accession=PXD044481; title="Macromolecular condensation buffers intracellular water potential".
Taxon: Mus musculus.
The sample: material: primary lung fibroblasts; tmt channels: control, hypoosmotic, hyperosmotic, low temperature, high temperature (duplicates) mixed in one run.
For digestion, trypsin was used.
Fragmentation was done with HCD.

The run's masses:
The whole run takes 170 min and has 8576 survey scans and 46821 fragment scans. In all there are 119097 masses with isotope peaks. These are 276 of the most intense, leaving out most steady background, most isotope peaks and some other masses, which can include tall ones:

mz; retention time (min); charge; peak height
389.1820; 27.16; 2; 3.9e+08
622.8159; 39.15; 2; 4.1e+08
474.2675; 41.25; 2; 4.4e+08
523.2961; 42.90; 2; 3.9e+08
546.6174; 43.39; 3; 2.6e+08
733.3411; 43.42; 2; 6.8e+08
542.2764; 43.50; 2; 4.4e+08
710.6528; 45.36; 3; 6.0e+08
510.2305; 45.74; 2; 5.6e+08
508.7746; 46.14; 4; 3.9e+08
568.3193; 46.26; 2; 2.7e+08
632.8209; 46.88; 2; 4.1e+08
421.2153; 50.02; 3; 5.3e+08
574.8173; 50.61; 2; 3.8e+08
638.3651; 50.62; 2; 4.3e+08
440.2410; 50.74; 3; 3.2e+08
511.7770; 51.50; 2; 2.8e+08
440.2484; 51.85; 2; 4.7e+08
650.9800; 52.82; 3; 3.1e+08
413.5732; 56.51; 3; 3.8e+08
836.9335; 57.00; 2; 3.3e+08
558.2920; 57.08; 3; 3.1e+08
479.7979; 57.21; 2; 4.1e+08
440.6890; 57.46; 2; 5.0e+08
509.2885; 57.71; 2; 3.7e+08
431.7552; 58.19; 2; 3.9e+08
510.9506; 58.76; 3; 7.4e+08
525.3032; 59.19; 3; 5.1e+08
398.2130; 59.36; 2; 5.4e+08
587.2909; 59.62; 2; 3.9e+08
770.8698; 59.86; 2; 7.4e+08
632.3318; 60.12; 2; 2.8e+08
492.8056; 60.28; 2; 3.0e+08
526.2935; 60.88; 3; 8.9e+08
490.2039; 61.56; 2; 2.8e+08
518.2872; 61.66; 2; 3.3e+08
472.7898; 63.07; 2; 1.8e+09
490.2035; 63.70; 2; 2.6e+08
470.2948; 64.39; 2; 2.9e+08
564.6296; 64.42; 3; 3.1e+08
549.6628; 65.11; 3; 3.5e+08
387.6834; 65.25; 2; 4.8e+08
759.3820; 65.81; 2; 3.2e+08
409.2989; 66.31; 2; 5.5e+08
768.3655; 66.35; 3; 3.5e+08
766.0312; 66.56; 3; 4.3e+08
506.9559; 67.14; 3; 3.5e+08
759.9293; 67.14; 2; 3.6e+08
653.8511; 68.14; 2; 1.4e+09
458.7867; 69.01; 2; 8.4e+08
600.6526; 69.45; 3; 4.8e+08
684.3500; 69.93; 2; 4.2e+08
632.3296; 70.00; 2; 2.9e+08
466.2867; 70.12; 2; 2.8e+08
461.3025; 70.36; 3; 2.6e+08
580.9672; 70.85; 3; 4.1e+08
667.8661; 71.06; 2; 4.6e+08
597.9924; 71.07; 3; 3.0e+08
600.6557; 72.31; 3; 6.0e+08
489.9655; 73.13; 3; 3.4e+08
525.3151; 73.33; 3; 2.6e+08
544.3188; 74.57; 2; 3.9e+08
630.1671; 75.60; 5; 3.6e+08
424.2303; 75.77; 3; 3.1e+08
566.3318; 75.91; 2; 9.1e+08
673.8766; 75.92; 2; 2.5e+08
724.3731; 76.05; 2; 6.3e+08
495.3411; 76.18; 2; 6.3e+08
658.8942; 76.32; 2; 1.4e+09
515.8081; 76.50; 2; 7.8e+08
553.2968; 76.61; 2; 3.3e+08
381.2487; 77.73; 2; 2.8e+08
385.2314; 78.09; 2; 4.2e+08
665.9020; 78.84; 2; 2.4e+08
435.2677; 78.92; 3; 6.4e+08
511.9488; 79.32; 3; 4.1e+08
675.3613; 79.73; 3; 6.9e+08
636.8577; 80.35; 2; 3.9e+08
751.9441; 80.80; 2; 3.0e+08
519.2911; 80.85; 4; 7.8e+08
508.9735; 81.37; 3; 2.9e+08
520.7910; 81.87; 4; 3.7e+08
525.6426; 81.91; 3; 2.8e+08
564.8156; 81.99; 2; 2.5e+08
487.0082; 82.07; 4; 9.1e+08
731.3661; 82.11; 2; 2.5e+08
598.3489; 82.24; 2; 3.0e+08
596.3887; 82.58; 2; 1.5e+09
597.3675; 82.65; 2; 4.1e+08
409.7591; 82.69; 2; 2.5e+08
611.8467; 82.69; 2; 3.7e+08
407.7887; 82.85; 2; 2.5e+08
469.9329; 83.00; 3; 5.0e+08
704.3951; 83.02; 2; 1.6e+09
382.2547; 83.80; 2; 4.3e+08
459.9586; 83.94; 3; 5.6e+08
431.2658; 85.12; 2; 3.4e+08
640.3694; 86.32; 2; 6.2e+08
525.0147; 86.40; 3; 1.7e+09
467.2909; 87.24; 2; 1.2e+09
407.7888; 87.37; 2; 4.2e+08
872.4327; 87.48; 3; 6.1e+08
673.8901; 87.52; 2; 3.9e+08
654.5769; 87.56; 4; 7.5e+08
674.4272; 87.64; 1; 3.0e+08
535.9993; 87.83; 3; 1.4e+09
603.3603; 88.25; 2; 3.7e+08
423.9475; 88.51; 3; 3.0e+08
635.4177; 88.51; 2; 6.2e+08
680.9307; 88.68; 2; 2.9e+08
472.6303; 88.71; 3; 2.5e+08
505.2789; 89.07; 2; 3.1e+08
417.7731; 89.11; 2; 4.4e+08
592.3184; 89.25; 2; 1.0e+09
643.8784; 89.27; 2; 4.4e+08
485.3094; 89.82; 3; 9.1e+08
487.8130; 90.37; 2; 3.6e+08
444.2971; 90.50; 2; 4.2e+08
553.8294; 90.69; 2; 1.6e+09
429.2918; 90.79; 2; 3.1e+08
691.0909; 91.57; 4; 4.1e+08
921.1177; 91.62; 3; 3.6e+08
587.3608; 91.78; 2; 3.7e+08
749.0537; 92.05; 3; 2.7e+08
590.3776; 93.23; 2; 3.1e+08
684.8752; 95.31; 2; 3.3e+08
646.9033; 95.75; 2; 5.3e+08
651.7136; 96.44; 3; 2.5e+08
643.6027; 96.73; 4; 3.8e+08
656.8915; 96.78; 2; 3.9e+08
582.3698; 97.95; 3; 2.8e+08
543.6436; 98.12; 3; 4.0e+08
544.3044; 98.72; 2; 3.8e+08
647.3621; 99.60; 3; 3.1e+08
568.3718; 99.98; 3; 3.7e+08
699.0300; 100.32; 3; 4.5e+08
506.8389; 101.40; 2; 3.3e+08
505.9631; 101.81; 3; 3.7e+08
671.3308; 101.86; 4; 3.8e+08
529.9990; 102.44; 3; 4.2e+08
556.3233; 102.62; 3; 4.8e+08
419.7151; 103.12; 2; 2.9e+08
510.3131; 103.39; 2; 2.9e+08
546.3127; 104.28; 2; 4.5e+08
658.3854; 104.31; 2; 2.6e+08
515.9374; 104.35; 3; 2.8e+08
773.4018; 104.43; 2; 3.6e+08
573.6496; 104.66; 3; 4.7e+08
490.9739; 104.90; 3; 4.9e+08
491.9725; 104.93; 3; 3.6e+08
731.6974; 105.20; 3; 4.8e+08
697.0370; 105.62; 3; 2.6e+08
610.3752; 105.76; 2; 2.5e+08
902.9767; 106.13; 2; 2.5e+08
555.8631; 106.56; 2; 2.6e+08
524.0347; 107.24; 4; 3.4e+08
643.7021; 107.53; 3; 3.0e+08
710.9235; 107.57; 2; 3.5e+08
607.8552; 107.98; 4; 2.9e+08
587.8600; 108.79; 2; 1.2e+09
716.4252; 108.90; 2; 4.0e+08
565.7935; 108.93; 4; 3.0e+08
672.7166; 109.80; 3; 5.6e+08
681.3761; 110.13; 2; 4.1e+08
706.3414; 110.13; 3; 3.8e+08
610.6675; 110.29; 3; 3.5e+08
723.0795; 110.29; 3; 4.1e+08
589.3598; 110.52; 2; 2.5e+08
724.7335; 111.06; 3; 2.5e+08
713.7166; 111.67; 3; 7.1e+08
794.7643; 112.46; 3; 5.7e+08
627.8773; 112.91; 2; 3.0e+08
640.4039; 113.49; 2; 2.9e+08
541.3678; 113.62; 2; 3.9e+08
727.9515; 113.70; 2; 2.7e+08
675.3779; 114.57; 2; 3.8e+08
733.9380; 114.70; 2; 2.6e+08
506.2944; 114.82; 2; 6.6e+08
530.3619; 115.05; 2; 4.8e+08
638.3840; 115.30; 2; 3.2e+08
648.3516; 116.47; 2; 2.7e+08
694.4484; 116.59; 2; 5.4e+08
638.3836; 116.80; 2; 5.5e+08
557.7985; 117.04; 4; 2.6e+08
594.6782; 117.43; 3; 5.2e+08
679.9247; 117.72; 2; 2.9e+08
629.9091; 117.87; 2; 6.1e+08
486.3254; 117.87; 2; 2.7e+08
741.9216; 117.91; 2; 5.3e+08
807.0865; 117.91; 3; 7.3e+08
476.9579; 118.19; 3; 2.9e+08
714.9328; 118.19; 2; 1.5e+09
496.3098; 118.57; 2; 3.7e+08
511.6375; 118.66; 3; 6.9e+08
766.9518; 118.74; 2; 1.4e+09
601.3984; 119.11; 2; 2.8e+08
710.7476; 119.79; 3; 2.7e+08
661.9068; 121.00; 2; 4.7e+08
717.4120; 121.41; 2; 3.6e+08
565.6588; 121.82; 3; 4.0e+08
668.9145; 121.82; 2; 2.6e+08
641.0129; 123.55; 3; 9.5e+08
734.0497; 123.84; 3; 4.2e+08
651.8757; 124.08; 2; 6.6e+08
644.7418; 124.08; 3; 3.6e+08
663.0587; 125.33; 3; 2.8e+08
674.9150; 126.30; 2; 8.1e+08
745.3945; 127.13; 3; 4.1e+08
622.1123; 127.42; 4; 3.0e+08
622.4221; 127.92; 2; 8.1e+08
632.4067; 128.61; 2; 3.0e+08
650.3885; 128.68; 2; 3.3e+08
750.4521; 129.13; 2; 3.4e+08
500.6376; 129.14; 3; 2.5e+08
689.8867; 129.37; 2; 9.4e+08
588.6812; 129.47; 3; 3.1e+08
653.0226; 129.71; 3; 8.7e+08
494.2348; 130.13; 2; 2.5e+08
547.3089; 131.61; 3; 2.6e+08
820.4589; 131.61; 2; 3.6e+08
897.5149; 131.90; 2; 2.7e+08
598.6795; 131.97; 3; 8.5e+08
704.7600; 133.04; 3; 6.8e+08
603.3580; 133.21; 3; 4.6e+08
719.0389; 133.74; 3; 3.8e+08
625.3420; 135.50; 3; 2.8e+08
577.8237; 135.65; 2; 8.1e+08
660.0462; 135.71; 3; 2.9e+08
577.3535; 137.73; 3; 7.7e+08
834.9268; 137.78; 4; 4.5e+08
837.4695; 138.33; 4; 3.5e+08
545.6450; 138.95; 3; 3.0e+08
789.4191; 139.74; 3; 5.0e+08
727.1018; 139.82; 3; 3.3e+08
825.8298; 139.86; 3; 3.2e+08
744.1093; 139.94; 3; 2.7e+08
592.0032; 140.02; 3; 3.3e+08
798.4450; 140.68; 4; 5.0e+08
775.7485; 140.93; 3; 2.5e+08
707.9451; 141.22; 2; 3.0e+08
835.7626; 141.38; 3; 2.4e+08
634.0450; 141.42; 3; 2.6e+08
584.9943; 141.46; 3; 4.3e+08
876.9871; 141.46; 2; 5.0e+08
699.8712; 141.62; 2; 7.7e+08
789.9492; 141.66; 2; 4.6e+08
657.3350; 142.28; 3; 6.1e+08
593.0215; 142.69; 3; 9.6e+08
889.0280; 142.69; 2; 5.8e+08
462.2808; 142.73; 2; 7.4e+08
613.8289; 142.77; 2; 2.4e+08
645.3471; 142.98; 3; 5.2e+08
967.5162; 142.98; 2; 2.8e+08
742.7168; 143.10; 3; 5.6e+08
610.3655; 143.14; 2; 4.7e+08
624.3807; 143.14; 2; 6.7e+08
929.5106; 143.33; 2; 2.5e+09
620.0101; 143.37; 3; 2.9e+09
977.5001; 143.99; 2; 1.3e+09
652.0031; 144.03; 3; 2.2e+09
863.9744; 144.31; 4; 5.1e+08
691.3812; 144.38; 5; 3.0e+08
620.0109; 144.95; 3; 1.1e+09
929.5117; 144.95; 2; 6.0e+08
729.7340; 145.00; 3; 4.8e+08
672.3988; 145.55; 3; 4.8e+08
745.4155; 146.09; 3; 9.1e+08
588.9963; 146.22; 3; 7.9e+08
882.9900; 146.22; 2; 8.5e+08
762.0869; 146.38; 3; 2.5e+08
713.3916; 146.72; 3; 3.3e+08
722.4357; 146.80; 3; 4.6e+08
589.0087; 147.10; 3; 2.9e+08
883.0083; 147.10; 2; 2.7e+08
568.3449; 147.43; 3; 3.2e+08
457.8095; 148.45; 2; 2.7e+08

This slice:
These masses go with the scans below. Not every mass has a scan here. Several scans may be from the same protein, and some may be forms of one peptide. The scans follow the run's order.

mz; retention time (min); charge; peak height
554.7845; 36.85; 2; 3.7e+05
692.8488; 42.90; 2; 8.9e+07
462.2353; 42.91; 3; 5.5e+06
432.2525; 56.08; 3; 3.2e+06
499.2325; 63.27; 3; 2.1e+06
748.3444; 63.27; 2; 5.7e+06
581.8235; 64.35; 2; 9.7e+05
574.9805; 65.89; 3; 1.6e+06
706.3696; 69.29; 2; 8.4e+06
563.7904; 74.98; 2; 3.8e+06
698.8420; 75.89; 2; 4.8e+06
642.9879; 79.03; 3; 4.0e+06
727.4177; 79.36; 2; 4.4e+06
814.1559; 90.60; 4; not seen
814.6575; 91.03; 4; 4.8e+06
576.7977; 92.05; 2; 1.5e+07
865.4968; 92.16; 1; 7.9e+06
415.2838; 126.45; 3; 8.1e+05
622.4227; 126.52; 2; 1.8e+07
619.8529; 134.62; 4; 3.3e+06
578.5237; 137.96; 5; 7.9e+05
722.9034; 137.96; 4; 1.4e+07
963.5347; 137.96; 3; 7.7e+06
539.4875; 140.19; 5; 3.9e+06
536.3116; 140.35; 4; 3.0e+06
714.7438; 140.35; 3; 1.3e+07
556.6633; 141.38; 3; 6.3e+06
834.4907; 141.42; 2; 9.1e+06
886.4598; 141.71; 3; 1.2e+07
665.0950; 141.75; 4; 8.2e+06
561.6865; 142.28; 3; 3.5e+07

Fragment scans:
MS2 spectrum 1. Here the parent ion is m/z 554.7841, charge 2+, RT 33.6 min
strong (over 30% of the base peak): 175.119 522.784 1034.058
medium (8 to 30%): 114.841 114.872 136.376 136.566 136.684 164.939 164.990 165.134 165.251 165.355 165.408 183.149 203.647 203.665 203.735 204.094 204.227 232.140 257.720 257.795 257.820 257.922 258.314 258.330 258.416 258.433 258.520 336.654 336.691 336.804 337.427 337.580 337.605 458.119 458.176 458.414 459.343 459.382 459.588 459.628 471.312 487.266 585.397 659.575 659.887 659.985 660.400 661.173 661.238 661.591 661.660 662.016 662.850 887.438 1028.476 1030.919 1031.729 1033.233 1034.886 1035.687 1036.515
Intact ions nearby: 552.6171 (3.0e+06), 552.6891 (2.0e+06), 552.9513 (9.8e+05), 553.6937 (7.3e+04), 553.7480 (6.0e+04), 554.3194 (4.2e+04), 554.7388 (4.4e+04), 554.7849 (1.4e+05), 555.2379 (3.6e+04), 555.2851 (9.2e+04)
Matched peaks: none
Ranked matches: not identified

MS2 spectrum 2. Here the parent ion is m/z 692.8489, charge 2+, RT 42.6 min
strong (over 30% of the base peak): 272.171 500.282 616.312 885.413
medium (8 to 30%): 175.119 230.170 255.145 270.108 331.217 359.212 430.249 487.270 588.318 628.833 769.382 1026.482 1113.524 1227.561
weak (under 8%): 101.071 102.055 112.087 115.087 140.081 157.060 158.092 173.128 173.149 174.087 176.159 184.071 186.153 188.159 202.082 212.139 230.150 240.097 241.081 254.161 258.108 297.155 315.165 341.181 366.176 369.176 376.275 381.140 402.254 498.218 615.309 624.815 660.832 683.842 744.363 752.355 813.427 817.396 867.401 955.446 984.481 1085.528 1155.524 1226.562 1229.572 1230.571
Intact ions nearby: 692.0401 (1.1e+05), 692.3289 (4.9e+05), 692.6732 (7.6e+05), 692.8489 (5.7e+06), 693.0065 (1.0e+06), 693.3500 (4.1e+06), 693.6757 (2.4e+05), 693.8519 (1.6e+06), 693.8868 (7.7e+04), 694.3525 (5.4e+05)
Matched peaks: {"175.119": "y1 +R", "272.171": "y2 +P", "500.282": "y4 +VE", "615.309": "y5 +D", "769.382": "y7 +PG", "955.446": "y9 +GE", "1026.482": "y10 +A", "359.212": "b1 +(+229.16)-E", "430.249": "b2 +A", "487.270": "b3 +G", "616.312": "b4 +E", "885.413": "b7 +PGD", "984.481": "b8 +V", "1113.524": "b9 +E", "158.092": "y1-NH3", "254.161": "y2-H2O", "255.145": "y2-NH3", "752.355": "y7-NH3", "867.401": "b7-H2O", "331.217": "a1", "402.254": "a2", "588.318": "a4", "1085.528": "a9", "683.842": "precursor-H2O++", "240.097": "AGE-H2O internal", "258.108": "AGE internal", "270.108": "PGD internal", "369.176": "PGDV internal", "498.218": "PGDVE internal", "102.055": "imm E", "112.087": "imm R-NH3", "230.170": "whole tag"}
Ranked matches:
1) (+229.16)-EAGEPGDVEPR (confident)

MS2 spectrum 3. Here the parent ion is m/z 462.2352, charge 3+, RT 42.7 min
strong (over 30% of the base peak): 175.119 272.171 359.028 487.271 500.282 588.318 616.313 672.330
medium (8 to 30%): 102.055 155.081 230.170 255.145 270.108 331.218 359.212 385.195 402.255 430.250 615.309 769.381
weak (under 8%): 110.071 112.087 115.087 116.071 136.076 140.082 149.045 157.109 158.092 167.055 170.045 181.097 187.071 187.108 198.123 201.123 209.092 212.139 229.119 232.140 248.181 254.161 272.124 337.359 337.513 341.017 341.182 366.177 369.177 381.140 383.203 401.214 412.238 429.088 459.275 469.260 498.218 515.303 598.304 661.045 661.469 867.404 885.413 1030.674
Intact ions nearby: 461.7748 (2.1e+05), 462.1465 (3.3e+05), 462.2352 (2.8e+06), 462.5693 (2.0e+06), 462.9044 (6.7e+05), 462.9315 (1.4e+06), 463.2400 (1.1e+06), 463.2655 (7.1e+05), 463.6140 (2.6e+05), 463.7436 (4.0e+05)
The same neutral mass as scan 2, at another charge and at about the same time. The peaks in common include scan 2's b3, b4, b7, y1, y2, y4, y5 and y7.
Matched peaks: {"175.119": "y1 +R", "272.171": "y2 +P", "401.214": "y3 +E", "500.282": "y4 +V", "615.309": "y5 +D", "672.330": "y6 +G", "769.381": "y7 +P", "385.195": "y7++", "359.212": "b1 +(+229.16)-E", "430.250": "b2 +A", "487.271": "b3 +G", "616.313": "b4 +E", "885.413": "b7 +PGD", "157.109": "y1-H2O", "158.092": "y1-NH3", "254.161": "y2-H2O", "255.145": "y2-NH3", "383.203": "y3-H2O", "412.238": "b2-H2O", "469.260": "b3-H2O", "598.304": "b4-H2O", "867.404": "b7-H2O", "331.218": "a1", "402.255": "a2", "459.275": "a3", "588.318": "a4", "155.081": "PG internal", "187.071": "GE internal", "201.123": "VE-CO internal", "229.119": "VE internal", "270.108": "PGD internal", "272.124": "GDV internal", "369.177": "PGDV internal", "498.218": "PGDVE internal", "102.055": "imm E", "112.087": "imm R-NH3", "230.170": "whole tag"}
Ranked matches:
1) (+229.16)-EAGEPGDVEPR (confident)

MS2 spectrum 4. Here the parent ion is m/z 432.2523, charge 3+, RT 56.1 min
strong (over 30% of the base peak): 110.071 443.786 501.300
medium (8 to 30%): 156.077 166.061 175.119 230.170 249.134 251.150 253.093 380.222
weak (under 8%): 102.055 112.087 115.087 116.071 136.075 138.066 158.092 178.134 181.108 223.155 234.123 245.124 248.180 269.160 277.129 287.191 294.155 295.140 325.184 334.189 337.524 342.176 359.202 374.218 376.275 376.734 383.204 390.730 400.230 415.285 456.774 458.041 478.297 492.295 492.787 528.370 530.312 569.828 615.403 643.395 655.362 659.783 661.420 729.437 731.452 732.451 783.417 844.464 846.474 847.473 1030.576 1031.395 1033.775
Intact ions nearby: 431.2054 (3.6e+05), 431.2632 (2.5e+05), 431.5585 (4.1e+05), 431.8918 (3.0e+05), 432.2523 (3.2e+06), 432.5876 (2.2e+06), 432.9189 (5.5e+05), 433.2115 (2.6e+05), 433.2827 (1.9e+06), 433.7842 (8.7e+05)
Matched peaks: none
Ranked matches: no reliable match

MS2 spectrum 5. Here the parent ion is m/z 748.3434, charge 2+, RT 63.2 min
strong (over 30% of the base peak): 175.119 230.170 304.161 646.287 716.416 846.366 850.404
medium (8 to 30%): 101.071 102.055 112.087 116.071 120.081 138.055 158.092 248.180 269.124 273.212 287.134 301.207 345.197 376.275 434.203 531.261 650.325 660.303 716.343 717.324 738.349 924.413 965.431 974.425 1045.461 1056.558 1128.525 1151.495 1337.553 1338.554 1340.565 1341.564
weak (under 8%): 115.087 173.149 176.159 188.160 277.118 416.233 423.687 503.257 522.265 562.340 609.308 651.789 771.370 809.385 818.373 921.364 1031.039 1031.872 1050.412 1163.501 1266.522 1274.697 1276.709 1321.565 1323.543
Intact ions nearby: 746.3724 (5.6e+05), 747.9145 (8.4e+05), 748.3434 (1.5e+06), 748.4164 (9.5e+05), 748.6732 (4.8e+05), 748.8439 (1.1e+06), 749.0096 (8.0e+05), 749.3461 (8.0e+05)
Matched peaks: {"175.119": "y1 +R", "304.161": "y2 +E", "522.265": "y4 +AF", "650.325": "y5 +Q", "850.404": "y7 +AE", "965.431": "y8 +D", "1151.495": "y10 +AD", "345.197": "b1 +(+229.16)-D", "416.233": "b2 +A", "531.261": "b3 +D", "646.287": "b4 +D", "717.324": "b5 +A", "846.366": "b6 +E", "974.425": "b7 +Q", "1045.461": "b8 +A", "1321.565": "b10 +FE", "158.092": "y1-NH3", "287.134": "y2-NH3", "434.203": "y3-NH3", "818.373": "a6", "277.118": "FE internal", "101.071": "imm Q", "102.055": "imm E", "112.087": "imm R-NH3", "120.081": "imm F", "230.170": "whole tag"}
Ranked matches:
1) (+229.16)-DADDAEQAFER (confident)

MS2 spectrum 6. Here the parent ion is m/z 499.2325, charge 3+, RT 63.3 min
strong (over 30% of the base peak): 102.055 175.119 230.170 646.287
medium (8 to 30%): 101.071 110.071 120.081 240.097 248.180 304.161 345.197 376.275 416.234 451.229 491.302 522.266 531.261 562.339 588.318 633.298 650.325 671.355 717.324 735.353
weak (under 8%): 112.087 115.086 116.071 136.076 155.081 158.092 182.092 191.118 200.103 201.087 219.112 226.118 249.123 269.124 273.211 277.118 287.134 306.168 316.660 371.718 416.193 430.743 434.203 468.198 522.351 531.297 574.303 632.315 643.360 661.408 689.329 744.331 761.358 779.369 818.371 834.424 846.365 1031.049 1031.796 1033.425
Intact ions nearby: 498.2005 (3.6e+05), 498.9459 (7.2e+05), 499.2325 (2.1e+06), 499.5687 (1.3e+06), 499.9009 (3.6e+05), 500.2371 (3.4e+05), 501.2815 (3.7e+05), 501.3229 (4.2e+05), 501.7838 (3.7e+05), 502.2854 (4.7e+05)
The same neutral mass as scan 5, at another charge and at about the same time. The peaks in common include scan 5's b3, b4, b5, b6, y1, y2, y4 and y5.
Matched peaks: {"175.119": "y1 +R", "304.161": "y2 +E", "451.229": "y3 +F", "226.118": "y3++", "522.266": "y4 +A", "650.325": "y5 +Q", "779.369": "y6 +E", "345.197": "b1 +(+229.16)-D", "416.234": "b2 +A", "531.261": "b3 +D", "646.287": "b4 +D", "717.324": "b5 +A", "846.365": "b6 +E", "158.092": "y1-NH3", "287.134": "y2-NH3", "434.203": "y3-NH3", "632.315": "y5-H2O", "633.298": "y5-NH3", "316.660": "y5-H2O++", "761.358": "y6-H2O", "689.329": "a5", "818.371": "a6", "191.118": "AF-CO internal", "200.103": "QA internal", "201.087": "AE internal", "219.112": "AF internal", "249.123": "FE-CO internal", "277.118": "FE internal", "101.071": "imm Q", "102.055": "imm E", "112.087": "imm R-NH3", "120.081": "imm F", "230.170": "whole tag"}
Ranked matches:
1) (+229.16)-DADDAEQAFER (confident)
Likely also present: (+229.16)-ATEGM(+15.99)VVADK(+229.16), charge 3, m/z 498.95; its peaks: y1 376.275, y2 491.302, b3 531.297, y3 562.339, b4 588.318, y4 661.408, b5 735.353, b6 834.424

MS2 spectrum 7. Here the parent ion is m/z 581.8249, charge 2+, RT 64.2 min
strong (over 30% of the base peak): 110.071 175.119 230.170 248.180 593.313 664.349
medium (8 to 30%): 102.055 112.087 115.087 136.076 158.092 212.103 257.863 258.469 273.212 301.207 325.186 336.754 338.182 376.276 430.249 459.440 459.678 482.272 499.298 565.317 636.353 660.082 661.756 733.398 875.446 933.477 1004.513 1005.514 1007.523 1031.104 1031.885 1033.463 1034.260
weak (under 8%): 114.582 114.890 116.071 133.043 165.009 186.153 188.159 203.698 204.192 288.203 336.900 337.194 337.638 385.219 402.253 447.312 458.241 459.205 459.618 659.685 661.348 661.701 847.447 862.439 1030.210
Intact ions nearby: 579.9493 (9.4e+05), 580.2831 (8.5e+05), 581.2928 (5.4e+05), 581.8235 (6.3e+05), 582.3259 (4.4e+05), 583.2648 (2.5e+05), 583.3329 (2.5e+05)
Matched peaks: {"175.119": "y1 +R", "288.203": "y2 +L", "499.298": "y4 +PN", "733.398": "y6 +YA", "862.439": "y7 +E", "301.207": "b1 +(+229.16)-A", "430.249": "b2 +E", "593.313": "b3 +Y", "664.349": "b4 +A", "875.446": "b6 +PN", "158.092": "y1-NH3", "385.219": "y3-NH3", "482.272": "y4-NH3", "273.212": "a1", "565.317": "a3", "636.353": "a4", "847.447": "a6", "325.186": "PNL internal", "102.055": "imm E", "112.087": "imm R-NH3", "136.076": "imm Y", "230.170": "whole tag"}
Ranked matches:
1) (+229.16)-AEYAPNLR (confident)

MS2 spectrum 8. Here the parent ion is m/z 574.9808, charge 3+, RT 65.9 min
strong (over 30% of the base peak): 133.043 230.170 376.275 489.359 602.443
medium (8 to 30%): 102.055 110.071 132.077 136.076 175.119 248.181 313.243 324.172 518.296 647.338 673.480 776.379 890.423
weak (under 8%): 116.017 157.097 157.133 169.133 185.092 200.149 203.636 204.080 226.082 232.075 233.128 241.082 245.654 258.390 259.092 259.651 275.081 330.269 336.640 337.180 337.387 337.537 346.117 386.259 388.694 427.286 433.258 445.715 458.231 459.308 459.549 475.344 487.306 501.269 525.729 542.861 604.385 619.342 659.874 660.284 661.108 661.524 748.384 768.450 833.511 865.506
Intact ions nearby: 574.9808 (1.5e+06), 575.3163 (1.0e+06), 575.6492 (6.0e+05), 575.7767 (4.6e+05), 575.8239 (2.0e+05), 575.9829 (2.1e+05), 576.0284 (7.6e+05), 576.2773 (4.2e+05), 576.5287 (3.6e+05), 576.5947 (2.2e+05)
Matched peaks: {"376.275": "y1 +K(+229.16)", "489.359": "y2 +L", "602.443": "y3 +I", "673.480": "y4 +A", "833.511": "y5 +C(+57.02)", "518.296": "b2 +C(+57.02)K(+229.16)", "259.651": "b2++", "647.338": "b3 +E", "324.172": "b3++", "776.379": "b4 +E", "388.694": "b4++", "890.423": "b5 +N", "445.715": "b5++", "525.729": "b6++ +C(+57.02)", "501.269": "b2-NH3", "133.043": "a1", "619.342": "a3", "748.384": "a4", "204.080": "C(+57.02)A-CO internal", "232.075": "C(+57.02)A internal", "241.082": "EE-H2O internal", "259.092": "EE internal", "275.081": "NC(+57.02) internal", "346.117": "NC(+57.02)A internal", "487.306": "K(+229.16)E internal", "102.055": "imm E", "230.170": "whole tag"}
Ranked matches:
1) C(+57.02)K(+229.16)EENC(+57.02)AILK(+229.16) (confident)

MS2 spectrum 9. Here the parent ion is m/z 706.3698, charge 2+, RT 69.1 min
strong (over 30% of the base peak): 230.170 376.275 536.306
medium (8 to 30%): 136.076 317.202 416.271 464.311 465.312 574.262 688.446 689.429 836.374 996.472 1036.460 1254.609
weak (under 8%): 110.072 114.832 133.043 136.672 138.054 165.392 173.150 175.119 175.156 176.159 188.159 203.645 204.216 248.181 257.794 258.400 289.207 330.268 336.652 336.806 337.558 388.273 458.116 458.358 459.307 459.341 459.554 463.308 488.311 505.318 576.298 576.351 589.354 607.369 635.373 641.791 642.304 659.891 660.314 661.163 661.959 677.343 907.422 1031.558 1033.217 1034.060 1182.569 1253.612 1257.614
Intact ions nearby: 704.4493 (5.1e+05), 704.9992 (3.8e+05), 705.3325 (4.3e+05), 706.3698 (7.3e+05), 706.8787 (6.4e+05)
Matched peaks: {"376.275": "y1 +K(+229.16)", "505.318": "y2 +E", "576.351": "y3 +A", "996.472": "y6 +C(+57.02)EM", "317.202": "b1 +(+229.16)-S", "416.271": "b2 +V", "576.298": "b3 +C(+57.02)", "836.374": "b5 +EM", "907.422": "b6 +A", "1036.460": "b7 +E", "289.207": "a1", "388.273": "a2", "133.043": "imm C(cam)", "230.170": "whole tag"}
Ranked matches:
1) (+229.16)-SVC(+57.02)EMAEK(+229.16) (confident)

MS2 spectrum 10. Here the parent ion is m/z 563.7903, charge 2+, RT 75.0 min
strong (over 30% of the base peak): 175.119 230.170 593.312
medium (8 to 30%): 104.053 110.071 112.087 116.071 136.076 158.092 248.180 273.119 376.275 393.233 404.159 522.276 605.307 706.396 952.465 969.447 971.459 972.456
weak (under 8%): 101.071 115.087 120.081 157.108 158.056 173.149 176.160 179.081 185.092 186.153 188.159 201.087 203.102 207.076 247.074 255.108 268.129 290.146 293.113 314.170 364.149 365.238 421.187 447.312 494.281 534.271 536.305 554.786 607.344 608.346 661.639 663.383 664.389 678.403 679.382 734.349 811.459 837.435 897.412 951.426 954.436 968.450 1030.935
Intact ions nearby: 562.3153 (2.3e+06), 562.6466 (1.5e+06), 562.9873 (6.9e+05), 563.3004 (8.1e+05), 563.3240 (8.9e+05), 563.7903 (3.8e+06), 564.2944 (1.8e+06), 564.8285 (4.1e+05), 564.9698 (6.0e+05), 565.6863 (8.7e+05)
Matched peaks: {"175.119": "y1 +R", "290.146": "y2 +D", "421.187": "y3 +M", "534.271": "y4 +I", "605.307": "y5 +A", "734.349": "y6 +E", "393.233": "b1 +(+229.16)-Y", "522.276": "b2 +E", "593.312": "b3 +A", "706.396": "b4 +I", "837.435": "b5 +M", "952.465": "b6 +D", "157.108": "y1-H2O", "158.092": "y1-NH3", "273.119": "y2-NH3", "404.159": "y3-NH3", "365.238": "a1", "494.281": "a2", "678.403": "a4", "554.786": "precursor-H2O++", "201.087": "EA internal", "247.074": "MD internal", "314.170": "EAI internal", "104.053": "imm M", "112.087": "imm R-NH3", "136.076": "imm Y", "230.170": "whole tag"}
Ranked matches:
1) (+229.16)-YEAIMDR (confident)

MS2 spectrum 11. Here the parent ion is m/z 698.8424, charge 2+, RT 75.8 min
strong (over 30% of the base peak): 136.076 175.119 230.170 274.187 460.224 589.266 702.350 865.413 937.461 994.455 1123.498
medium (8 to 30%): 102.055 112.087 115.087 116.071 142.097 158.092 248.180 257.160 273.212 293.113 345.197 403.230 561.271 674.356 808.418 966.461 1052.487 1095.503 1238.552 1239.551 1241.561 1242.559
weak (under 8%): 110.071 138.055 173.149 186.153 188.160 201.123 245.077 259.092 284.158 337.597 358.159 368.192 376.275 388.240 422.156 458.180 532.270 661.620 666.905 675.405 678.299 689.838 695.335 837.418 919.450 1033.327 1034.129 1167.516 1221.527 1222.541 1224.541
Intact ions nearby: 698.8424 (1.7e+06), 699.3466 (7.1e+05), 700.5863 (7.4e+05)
Matched peaks: {"175.119": "y1 +R", "274.187": "y2 +V", "403.230": "y3 +E", "532.270": "y4 +E", "695.335": "y5 +Y", "808.418": "y6 +L", "937.461": "y7 +E", "1052.487": "y8 +D", "345.197": "b1 +(+229.16)-D", "460.224": "b2 +D", "589.266": "b3 +E", "702.350": "b4 +L", "865.413": "b5 +Y", "994.455": "b6 +E", "1123.498": "b7 +E", "158.092": "y1-NH3", "257.160": "y2-NH3", "919.450": "y7-H2O", "561.271": "a3", "674.356": "a4", "837.418": "a5", "966.461": "a6", "1095.503": "a7", "689.838": "precursor-H2O++", "245.077": "DE internal", "259.092": "EE internal", "293.113": "YE internal", "358.159": "DEL internal", "422.156": "YEE internal", "102.055": "imm E", "112.087": "imm R-NH3", "136.076": "imm Y", "230.170": "whole tag"}
Ranked matches:
1) (+229.16)-DDELYEEVR (confident)

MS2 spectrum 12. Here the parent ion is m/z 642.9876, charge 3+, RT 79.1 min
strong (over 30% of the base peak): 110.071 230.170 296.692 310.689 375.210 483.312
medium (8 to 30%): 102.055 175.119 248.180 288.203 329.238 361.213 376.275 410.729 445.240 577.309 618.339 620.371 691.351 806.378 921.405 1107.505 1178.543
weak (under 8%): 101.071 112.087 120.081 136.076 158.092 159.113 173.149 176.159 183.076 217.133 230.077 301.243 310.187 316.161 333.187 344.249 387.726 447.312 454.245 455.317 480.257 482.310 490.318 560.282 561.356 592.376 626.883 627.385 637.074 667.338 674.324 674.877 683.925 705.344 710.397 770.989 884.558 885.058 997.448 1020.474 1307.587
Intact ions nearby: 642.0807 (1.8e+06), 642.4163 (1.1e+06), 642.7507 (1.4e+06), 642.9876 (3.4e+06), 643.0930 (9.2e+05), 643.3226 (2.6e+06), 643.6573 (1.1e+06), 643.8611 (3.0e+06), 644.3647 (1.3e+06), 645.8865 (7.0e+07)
Matched peaks: {"175.119": "y1 +R", "333.187": "y3 +GT", "480.257": "y4 +F", "577.309": "y5 +P", "691.351": "y6 +N", "806.378": "y7 +D", "921.405": "y8 +D", "1020.474": "y9 +V", "1107.505": "y10 +S", "1178.543": "y11 +A", "1307.587": "y12 +E", "329.238": "b1 +(+229.16)-V", "483.312": "b3 +PG", "620.371": "b4 +H", "310.689": "b4++", "375.210": "b5++ +E", "410.729": "b6++ +A", "454.245": "b7++ +S", "158.092": "y1-NH3", "316.161": "y3-NH3", "560.282": "y5-NH3", "674.324": "y6-NH3", "445.240": "b7-H2O++", "301.243": "a1", "455.317": "a3", "592.376": "a4", "230.077": "DN internal", "102.055": "imm E", "110.071": "imm H", "112.087": "imm R-NH3", "120.081": "imm F", "230.170": "whole tag"}
Ranked matches:
1) (+229.16)-VPGHEASVDDNPFGTR (confident)

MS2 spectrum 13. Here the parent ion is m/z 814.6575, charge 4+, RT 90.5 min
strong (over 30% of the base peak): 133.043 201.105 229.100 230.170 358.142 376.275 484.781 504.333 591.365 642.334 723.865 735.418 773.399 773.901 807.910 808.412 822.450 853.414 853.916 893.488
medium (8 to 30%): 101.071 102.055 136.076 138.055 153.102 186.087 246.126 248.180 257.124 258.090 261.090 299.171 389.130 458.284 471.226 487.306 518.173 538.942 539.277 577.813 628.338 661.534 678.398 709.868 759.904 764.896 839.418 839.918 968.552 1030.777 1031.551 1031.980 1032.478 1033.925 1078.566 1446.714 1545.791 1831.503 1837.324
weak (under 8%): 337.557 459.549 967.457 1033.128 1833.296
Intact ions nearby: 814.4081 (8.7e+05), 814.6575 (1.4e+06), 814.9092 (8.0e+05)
Matched peaks: {"376.275": "y1 +K(+229.16)", "504.333": "y2 +Q", "591.365": "y3 +S", "678.398": "y4 +S", "735.418": "y5 +G", "822.450": "y6 +S", "893.488": "y7 +A", "1078.566": "y9 +GQ", "968.552": "b4", "484.781": "b4++", "577.813": "b6++ +GE", "642.334": "b7++ +E", "1446.714": "b8 +Y", "723.865": "b8++", "1545.791": "b9 +V", "773.399": "b9++", "853.414": "b10++ +C(+57.02)", "967.457": "b12++ +PM", "1031.980": "b13++ +E", "487.306": "y2-NH3", "186.087": "GQ internal", "201.105": "PM-CO internal", "229.100": "PM internal", "257.124": "GQA internal", "258.090": "C(+57.02)P internal", "261.090": "ME internal", "299.171": "LGQ internal", "358.142": "PME internal", "389.130": "C(+57.02)PM internal", "471.226": "PMEL internal", "518.173": "C(+57.02)PME internal", "101.071": "imm Q", "102.055": "imm E", "133.043": "imm C(cam)", "136.076": "imm Y", "230.170": "whole tag", "773.901": "b9++ iso1", "853.916": "b10++ iso1", "1032.478": "b13++ iso1"}
Ranked matches:
1) (+229.16)-K(+229.16)HEDGEEYVC(+57.02)PMELGQASGSSQK(+229.16) picked at isotope +2 (confident)

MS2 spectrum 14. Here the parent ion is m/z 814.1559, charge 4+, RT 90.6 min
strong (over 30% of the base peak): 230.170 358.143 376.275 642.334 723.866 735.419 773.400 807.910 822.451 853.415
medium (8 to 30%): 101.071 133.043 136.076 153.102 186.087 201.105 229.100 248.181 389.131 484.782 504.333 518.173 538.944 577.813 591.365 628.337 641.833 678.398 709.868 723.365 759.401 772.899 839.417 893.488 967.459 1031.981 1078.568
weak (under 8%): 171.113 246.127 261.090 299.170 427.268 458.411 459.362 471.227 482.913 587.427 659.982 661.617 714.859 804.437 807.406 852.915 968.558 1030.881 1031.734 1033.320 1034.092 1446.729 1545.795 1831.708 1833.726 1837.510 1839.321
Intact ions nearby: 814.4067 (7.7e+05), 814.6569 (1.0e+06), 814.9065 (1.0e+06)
Matched peaks: {"376.275": "y1 +K(+229.16)", "504.333": "y2 +Q", "591.365": "y3 +S", "678.398": "y4 +S", "735.419": "y5 +G", "822.451": "y6 +S", "893.488": "y7 +A", "1078.568": "y9 +GQ", "587.427": "b1 +(+229.16)-K(+229.16)", "427.268": "b3++ +HE", "968.558": "b4 +D", "484.782": "b4++", "577.813": "b6++ +GE", "642.334": "b7++ +E", "1446.729": "b8 +Y", "723.866": "b8++", "482.913": "b8+++", "1545.795": "b9 +V", "773.400": "b9++", "853.415": "b10++ +C(+57.02)", "967.459": "b12++ +PM", "1031.981": "b13++ +E", "804.437": "y6-H2O", "714.859": "b8-H2O++", "171.113": "LG internal", "186.087": "GQ internal", "201.105": "PM-CO internal", "229.100": "PM internal", "261.090": "ME internal", "299.170": "LGQ internal", "358.143": "PME internal", "389.131": "C(+57.02)PM internal", "471.227": "PMEL internal", "518.173": "C(+57.02)PME internal", "101.071": "imm Q", "133.043": "imm C(cam)", "136.076": "imm Y", "230.170": "whole tag"}
Ranked matches:
1) (+229.16)-K(+229.16)HEDGEEYVC(+57.02)PMELGQASGSSQK(+229.16) (confident)

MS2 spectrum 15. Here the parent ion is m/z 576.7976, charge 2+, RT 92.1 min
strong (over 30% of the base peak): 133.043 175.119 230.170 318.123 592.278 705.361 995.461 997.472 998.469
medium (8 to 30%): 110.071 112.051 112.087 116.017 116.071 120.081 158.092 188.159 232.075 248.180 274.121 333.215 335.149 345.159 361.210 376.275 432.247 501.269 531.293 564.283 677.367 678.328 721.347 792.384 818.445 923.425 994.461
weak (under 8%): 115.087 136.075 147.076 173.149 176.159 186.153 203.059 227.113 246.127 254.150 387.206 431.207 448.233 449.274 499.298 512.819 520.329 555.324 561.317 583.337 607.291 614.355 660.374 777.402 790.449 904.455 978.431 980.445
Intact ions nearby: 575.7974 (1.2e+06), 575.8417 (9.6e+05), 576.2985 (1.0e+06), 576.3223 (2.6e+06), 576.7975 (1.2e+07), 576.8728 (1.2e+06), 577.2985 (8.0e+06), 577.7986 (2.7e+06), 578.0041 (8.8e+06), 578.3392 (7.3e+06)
Matched peaks: {"175.119": "y1 +R", "335.149": "y2 +C(+57.02)", "448.233": "y3 +L", "561.317": "y4 +L", "721.347": "y5 +C(+57.02)", "792.384": "y6 +A", "361.210": "b1 +(+229.16)-M", "432.247": "b2 +A", "592.278": "b3 +C(+57.02)", "705.361": "b4 +L", "818.445": "b5 +L", "158.092": "y1-NH3", "318.123": "y2-NH3", "431.207": "y3-NH3", "333.215": "a1", "564.283": "a3", "677.367": "a4", "790.449": "a5", "232.075": "AC(+57.02) internal", "246.127": "C(+57.02)L-CO internal", "274.121": "C(+57.02)L internal", "345.159": "AC(+57.02)L internal", "387.206": "C(+57.02)LL internal", "112.087": "imm R-NH3", "133.043": "imm C(cam)", "230.170": "whole tag"}
Ranked matches:
1) (+229.16)-MAC(+57.02)LLC(+57.02)R (confident)

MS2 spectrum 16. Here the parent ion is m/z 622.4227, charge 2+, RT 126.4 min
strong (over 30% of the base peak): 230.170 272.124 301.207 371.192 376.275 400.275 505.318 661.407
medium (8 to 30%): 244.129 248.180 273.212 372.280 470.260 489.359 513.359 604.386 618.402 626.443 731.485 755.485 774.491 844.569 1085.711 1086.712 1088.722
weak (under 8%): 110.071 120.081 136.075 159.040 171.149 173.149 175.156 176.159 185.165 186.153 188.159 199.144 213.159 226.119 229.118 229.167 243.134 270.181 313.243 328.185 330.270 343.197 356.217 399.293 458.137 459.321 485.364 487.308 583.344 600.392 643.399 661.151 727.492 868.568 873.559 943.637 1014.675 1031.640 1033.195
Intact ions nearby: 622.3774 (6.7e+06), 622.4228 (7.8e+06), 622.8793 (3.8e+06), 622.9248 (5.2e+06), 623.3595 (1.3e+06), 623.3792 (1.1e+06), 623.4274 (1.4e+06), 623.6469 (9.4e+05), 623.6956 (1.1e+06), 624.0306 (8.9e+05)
Matched peaks: {"376.275": "y1 +K(+229.16)", "489.359": "y2 +L", "618.402": "y3 +E", "731.485": "y4 +L", "844.569": "y5 +I", "943.637": "y6 +V", "301.207": "b1 +(+229.16)-A", "400.275": "b2 +V", "513.359": "b3 +I", "626.443": "b4 +L", "755.485": "b5 +E", "868.568": "b6 +L", "600.392": "y3-H2O", "273.212": "a1", "372.280": "a2", "485.364": "a3", "727.492": "a5", "356.217": "ILE internal", "230.170": "whole tag"}
Ranked matches:
1) (+229.16)-AVILELK(+229.16) (confident)

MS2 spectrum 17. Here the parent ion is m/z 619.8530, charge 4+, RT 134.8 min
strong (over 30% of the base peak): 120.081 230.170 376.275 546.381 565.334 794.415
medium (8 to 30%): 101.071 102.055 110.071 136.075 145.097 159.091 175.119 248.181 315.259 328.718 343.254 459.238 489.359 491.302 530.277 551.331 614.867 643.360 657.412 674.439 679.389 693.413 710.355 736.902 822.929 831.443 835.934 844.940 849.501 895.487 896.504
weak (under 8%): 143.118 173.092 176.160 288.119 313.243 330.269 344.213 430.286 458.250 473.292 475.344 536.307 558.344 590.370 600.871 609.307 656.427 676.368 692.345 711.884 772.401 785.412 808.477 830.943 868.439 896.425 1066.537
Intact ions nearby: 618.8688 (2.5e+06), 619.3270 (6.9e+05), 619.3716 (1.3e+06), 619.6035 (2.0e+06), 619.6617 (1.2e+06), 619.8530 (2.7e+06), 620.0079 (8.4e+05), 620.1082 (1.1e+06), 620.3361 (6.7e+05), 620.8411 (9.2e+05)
Matched peaks: {"376.275": "y1 +K(+229.16)", "489.359": "y2 +L", "546.381": "y3 +G", "674.439": "y4 +Q", "344.213": "b1 +(+229.16)-N", "459.238": "b2 +D", "530.277": "b3 +A", "643.360": "b4 +L", "772.401": "b5 +E", "565.334": "b6++ +K(+229.16)", "614.867": "b7++ +V", "679.389": "b8++ +E", "736.902": "b9++ +D", "794.415": "b10++ +D", "844.940": "b11++ +T", "656.427": "y4-H2O", "657.412": "y4-NH3", "785.412": "b10-H2O++", "835.934": "b11-H2O++", "101.071": "imm Q", "102.055": "imm E", "230.170": "whole tag"}
Ranked matches:
1) (+229.16)-NDALEK(+229.16)VEDDTLQGLK(+229.16) picked at isotope +1 (confident)

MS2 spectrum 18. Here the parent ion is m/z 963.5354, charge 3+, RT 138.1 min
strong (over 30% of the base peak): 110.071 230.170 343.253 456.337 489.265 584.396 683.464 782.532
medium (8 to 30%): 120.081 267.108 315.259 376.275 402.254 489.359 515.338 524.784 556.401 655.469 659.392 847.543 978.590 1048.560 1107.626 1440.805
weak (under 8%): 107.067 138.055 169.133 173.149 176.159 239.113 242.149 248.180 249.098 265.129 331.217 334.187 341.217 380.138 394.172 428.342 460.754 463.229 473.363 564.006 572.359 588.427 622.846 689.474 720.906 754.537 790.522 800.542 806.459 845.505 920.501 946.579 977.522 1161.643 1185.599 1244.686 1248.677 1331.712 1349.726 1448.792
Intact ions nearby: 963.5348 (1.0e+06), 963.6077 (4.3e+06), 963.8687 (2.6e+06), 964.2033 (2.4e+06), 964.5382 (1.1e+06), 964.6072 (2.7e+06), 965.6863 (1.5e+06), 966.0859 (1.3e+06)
Matched peaks: {"376.275": "y1 +K(+229.16)", "489.359": "y2 +I", "588.427": "y3 +V", "689.474": "y4 +T", "790.522": "y5 +T", "847.543": "y6 +G", "978.590": "y7 +M", "1107.626": "y8 +E", "1244.686": "y9 +H", "622.846": "y9++", "1440.805": "y11 +PV", "720.906": "y11++", "331.217": "b1 +(+229.16)-T", "402.254": "b2 +A", "515.338": "b3 +I", "572.359": "b4 +G", "659.392": "b5 +S", "806.459": "b6 +F", "920.501": "b7 +N", "977.522": "b8 +G", "1048.560": "b9 +A", "1161.643": "b10 +L", "1248.677": "b11 +S", "1349.726": "b12 +T", "1448.792": "b13 +V", "1331.712": "b12-H2O", "242.149": "AIG internal", "334.187": "PVH internal", "463.229": "PVHE internal", "110.071": "imm H", "120.081": "imm F", "230.170": "whole tag"}
Ranked matches:
1) (+229.16)-TAIGSFNGALSTVPVHEMGTTVIK(+229.16) (confident)

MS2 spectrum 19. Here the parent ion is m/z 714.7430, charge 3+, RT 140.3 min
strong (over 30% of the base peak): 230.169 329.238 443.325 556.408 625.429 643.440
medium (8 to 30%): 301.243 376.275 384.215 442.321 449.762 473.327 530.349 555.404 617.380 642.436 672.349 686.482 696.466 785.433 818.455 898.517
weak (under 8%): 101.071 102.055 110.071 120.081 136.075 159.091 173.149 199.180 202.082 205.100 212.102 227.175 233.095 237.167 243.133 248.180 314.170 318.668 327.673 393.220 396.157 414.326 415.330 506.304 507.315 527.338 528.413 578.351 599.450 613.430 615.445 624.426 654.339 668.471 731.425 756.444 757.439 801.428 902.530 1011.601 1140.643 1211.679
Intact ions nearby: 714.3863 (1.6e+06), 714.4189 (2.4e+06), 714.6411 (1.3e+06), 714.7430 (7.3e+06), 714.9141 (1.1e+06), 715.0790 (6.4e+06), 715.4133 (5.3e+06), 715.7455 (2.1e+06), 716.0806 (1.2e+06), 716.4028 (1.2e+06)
Matched peaks: {"376.275": "y1 +K(+229.16)", "473.327": "y2 +P", "237.167": "y2++", "530.349": "y3 +G", "617.380": "y4 +S", "731.425": "y5 +N", "818.455": "y6 +S", "672.349": "b6", "785.433": "b7 +L", "898.517": "b8 +L", "1011.601": "b9 +I", "1140.643": "b10 +E", "1211.679": "b11 +A", "801.428": "y6-NH3", "654.339": "b6-H2O", "757.439": "a7", "202.082": "GGS internal", "212.102": "PGG internal", "314.170": "IEA internal", "102.055": "imm E", "230.169": "whole tag"}
Ranked matches:
1) (+229.16)-GPGGSSLLIEALSNSGPK(+229.16) (confident)
Likely also present: (+229.16)-SPLTQEQLIPNLAMK(+229.16), charge 3, m/z 714.42; its peaks: y2 507.315, b3 527.338, y3 578.351, b5 756.444, y6 902.530

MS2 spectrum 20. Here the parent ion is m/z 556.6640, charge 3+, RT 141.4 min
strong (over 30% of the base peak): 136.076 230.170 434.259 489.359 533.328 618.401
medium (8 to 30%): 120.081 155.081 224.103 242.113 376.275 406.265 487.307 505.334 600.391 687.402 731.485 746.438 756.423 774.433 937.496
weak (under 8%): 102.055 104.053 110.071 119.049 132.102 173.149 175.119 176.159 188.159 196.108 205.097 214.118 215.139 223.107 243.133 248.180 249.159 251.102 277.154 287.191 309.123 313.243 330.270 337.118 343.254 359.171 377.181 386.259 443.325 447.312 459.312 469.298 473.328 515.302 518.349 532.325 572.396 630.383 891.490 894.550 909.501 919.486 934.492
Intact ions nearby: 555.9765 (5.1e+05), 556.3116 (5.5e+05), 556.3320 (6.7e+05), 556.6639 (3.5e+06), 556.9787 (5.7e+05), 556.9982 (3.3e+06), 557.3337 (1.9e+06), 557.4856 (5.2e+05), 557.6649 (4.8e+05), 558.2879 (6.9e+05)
Matched peaks: {"132.102": "y1 +L", "489.359": "y2 +K(+229.16)", "618.401": "y3 +E", "731.485": "y4 +L", "894.550": "y5 +Y", "287.191": "b1 +(+229.16)-G", "434.259": "b2 +F", "533.328": "b3 +V", "630.383": "b4 +P", "687.402": "b5 +G", "774.433": "b6 +S", "937.496": "b7 +Y", "600.391": "y3-H2O", "756.423": "b6-H2O", "919.486": "b7-H2O", "406.265": "a2", "505.334": "a3", "746.438": "a6", "909.501": "a7", "155.081": "PG internal", "215.139": "LE-CO internal", "223.107": "SY-CO internal", "224.103": "PGS-H2O internal", "242.113": "PGS internal", "243.133": "LE internal", "249.159": "YL-CO internal", "251.102": "SY internal", "277.154": "YL internal", "459.312": "EK(+229.16)-CO internal", "469.298": "EK(+229.16)-H2O internal", "487.307": "EK(+229.16) internal", "102.055": "imm E", "120.081": "imm F", "136.076": "imm Y", "230.170": "whole tag"}
Ranked matches:
1) (+229.16)-GFVPGSYLEK(+229.16)L (confident)

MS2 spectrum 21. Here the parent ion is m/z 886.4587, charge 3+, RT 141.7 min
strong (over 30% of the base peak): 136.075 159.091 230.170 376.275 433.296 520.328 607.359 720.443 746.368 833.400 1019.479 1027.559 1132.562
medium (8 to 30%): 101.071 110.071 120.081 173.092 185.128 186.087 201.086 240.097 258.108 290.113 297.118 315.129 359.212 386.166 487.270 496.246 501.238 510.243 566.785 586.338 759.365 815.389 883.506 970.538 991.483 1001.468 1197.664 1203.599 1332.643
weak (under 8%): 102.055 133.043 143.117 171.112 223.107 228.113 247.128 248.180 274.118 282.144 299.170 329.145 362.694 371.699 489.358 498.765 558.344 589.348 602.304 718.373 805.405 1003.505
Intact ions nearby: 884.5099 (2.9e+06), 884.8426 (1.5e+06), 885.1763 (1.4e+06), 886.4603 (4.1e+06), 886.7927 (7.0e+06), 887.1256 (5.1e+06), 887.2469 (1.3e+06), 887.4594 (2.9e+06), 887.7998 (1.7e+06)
Matched peaks: {"376.275": "y1 +K(+229.16)", "433.296": "y2 +G", "520.328": "y3 +S", "607.359": "y4 +S", "720.443": "y5 +L", "883.506": "y6 +Y", "970.538": "y7 +S", "1027.559": "y8 +G", "1197.664": "y10 +GL", "359.212": "b1 +(+229.16)-E", "487.270": "b2 +Q", "586.338": "b3 +V", "746.368": "b4 +C(+57.02)", "833.400": "b5 +S", "1019.479": "b6 +W", "1132.562": "b7 +L", "1203.599": "b8 +A", "1332.643": "b9 +E", "589.348": "y4-H2O", "815.389": "b5-H2O", "1001.468": "b6-H2O", "558.344": "a3", "718.373": "a4", "805.405": "a5", "991.483": "a6", "143.117": "GL-CO internal", "171.112": "GL internal", "173.092": "AE-CO internal", "185.128": "LA internal", "186.087": "QG internal", "201.086": "AE internal", "240.097": "EQ-H2O internal", "258.108": "EQ internal", "274.118": "SW internal", "297.118": "EQG-H2O internal", "299.170": "QGL internal", "315.129": "EQG internal", "329.145": "AEQ internal", "386.166": "AEQG internal", "101.071": "imm Q", "102.055": "imm E", "133.043": "imm C(cam)", "136.075": "imm Y", "159.091": "imm W", "230.170": "whole tag"}
Ranked matches:
1) (+229.16)-EQVC(+57.02)SWLAEQGLGSYLSSGK(+229.16) (confident)

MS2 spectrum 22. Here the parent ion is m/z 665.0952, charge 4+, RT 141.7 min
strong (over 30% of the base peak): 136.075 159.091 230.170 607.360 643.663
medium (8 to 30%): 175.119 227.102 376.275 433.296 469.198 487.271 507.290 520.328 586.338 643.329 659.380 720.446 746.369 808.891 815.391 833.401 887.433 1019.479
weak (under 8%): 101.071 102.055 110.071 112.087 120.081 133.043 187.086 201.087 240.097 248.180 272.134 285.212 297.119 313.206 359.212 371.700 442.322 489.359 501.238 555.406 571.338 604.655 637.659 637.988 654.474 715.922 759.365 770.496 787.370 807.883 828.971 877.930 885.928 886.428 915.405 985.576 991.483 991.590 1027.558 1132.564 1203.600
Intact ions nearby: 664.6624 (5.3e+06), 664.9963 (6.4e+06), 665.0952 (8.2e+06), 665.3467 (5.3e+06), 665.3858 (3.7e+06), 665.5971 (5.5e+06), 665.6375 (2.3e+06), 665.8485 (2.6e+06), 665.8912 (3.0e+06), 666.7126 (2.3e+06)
The same neutral mass as scan 21, at another charge and at about the same time. Shared peaks include that scan's b7, b8, y1, y2, y3, y4, y5 and y8.
Matched peaks: {"376.275": "y1 +K(+229.16)", "433.296": "y2 +G", "520.328": "y3 +S", "607.360": "y4 +S", "720.446": "y5 +L", "1027.558": "y8 +GSY", "359.212": "b1 +(+229.16)-E", "487.271": "b2 +Q", "586.338": "b3 +V", "746.369": "b4 +C(+57.02)", "833.401": "b5 +S", "1019.479": "b6 +W", "1132.564": "b7 +L", "1203.600": "b8 +A", "815.391": "b5-H2O", "991.483": "a6", "201.087": "AE internal", "101.071": "imm Q", "102.055": "imm E", "133.043": "imm C(cam)", "136.075": "imm Y", "159.091": "imm W", "230.170": "whole tag"}
Ranked matches:
1) (+229.16)-EQVC(+57.02)SWLAEQGLGSYLSSGK(+229.16) (confident)

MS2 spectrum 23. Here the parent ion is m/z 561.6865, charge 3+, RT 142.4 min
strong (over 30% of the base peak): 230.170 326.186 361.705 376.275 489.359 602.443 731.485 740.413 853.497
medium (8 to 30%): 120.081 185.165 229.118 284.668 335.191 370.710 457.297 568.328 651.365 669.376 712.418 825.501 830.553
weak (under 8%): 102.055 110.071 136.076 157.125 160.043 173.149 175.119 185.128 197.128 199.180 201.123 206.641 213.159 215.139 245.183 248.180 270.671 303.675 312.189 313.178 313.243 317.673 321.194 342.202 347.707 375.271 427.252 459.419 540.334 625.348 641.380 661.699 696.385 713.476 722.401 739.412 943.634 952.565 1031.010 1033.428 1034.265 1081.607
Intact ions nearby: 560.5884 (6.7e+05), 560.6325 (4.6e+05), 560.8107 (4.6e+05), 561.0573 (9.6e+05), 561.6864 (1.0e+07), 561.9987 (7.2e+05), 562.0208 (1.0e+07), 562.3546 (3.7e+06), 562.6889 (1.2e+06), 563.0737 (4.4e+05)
Matched peaks: {"376.275": "y1 +K(+229.16)", "489.359": "y2 +I", "245.183": "y2++", "602.443": "y3 +L", "731.485": "y4 +E", "943.634": "y6 +VL", "740.413": "b5", "952.565": "b7 +VL", "1081.607": "b8 +E", "713.476": "y4-H2O", "625.348": "b4-H2O", "722.401": "b5-H2O", "712.418": "a5", "342.202": "VLE internal", "102.055": "imm E", "230.170": "whole tag"}
Ranked matches:
1) (+229.16)-DAQVPVLELIK(+229.16) (unlikely)

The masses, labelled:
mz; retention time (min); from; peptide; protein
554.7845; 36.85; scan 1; not assigned; -
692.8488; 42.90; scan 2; (+229.16)-EAGEPGDVEPR; G3bp1
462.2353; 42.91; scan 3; (+229.16)-EAGEPGDVEPR; G3bp1
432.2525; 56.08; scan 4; not assigned; -
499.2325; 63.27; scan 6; (+229.16)-DADDAEQAFER; Pstpip1
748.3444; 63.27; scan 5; (+229.16)-DADDAEQAFER; Pstpip1
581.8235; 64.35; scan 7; (+229.16)-AEYAPNLR; Ppfibp1 (or a close relative)
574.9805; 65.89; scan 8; C(+57.02)K(+229.16)EENC(+57.02)AILK(+229.16); Thop1
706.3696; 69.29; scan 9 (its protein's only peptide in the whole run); (+229.16)-SVC(+57.02)EMAEK(+229.16); Plin2 (rests on one peptide)
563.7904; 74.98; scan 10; (+229.16)-YEAIMDR; Pstpip1
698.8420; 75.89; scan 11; (+229.16)-DDELYEEVR; Pstpip1
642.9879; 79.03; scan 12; (+229.16)-VPGHEASVDDNPFGTR; Ppfibp1
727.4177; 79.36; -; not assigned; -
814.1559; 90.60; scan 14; (+229.16)-K(+229.16)HEDGEEYVC(+57.02)PMELGQASGSSQK(+229.16); Ppfibp1
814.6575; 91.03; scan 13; (+229.16)-K(+229.16)HEDGEEYVC(+57.02)PMELGQASGSSQK(+229.16) picked at isotope +2; Ppfibp1
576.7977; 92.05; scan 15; (+229.16)-MAC(+57.02)LLC(+57.02)R; Rbm5
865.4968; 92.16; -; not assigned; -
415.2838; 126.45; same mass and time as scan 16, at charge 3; (+229.16)-AVILELK(+229.16); Thop1
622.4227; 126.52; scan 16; (+229.16)-AVILELK(+229.16); Thop1
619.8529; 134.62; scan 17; (+229.16)-NDALEK(+229.16)VEDDTLQGLK(+229.16) picked at isotope +1; Acadvl
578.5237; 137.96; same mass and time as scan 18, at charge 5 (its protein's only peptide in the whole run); (+229.16)-TAIGSFNGALSTVPVHEMGTTVIK(+229.16); Acat2 (rests on one peptide)
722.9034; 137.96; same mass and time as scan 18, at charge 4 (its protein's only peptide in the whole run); (+229.16)-TAIGSFNGALSTVPVHEMGTTVIK(+229.16); Acat2 (rests on one peptide)
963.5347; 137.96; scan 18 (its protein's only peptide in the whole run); (+229.16)-TAIGSFNGALSTVPVHEMGTTVIK(+229.16); Acat2 (rests on one peptide)
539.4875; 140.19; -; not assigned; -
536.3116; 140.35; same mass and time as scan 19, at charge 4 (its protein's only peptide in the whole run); (+229.16)-GPGGSSLLIEALSNSGPK(+229.16); Taco1 (rests on one peptide)
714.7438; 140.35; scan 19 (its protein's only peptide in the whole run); (+229.16)-GPGGSSLLIEALSNSGPK(+229.16); Taco1 (rests on one peptide)
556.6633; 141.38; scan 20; (+229.16)-GFVPGSYLEK(+229.16)L; Pstpip1
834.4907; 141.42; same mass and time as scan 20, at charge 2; (+229.16)-GFVPGSYLEK(+229.16)L; Pstpip1
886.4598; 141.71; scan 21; (+229.16)-EQVC(+57.02)SWLAEQGLGSYLSSGK(+229.16); Ppfibp1
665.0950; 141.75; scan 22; (+229.16)-EQVC(+57.02)SWLAEQGLGSYLSSGK(+229.16); Ppfibp1
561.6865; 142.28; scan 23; (+229.16)-DAQVPVLELIK(+229.16) (only a guess); -

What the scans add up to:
- Scans 5, 6, 10, 11 and 20: 4 peptides of Proline-serine-threonine phosphatase-interacting protein 1 (Pstpip1, P97814). These scans cover residues 119-125, 150-160, 245-253 and 405-415 of its 415 residues.
- Scans 7, 12, 13, 14, 21 and 22: 4 peptides of Liprin-beta-1 (Ppfibp1, Q8C8U0). These scans cover residues 464-479, 609-628, 781-788 and 876-898 of its 969 residues. 1 of the peptides could also come from a close relative.
- Scans 8 and 16: 2 peptides of Thimet oligopeptidase (Thop1, Q8C1A5). These scans cover residues 248-257 and 311-317 of its 687 residues.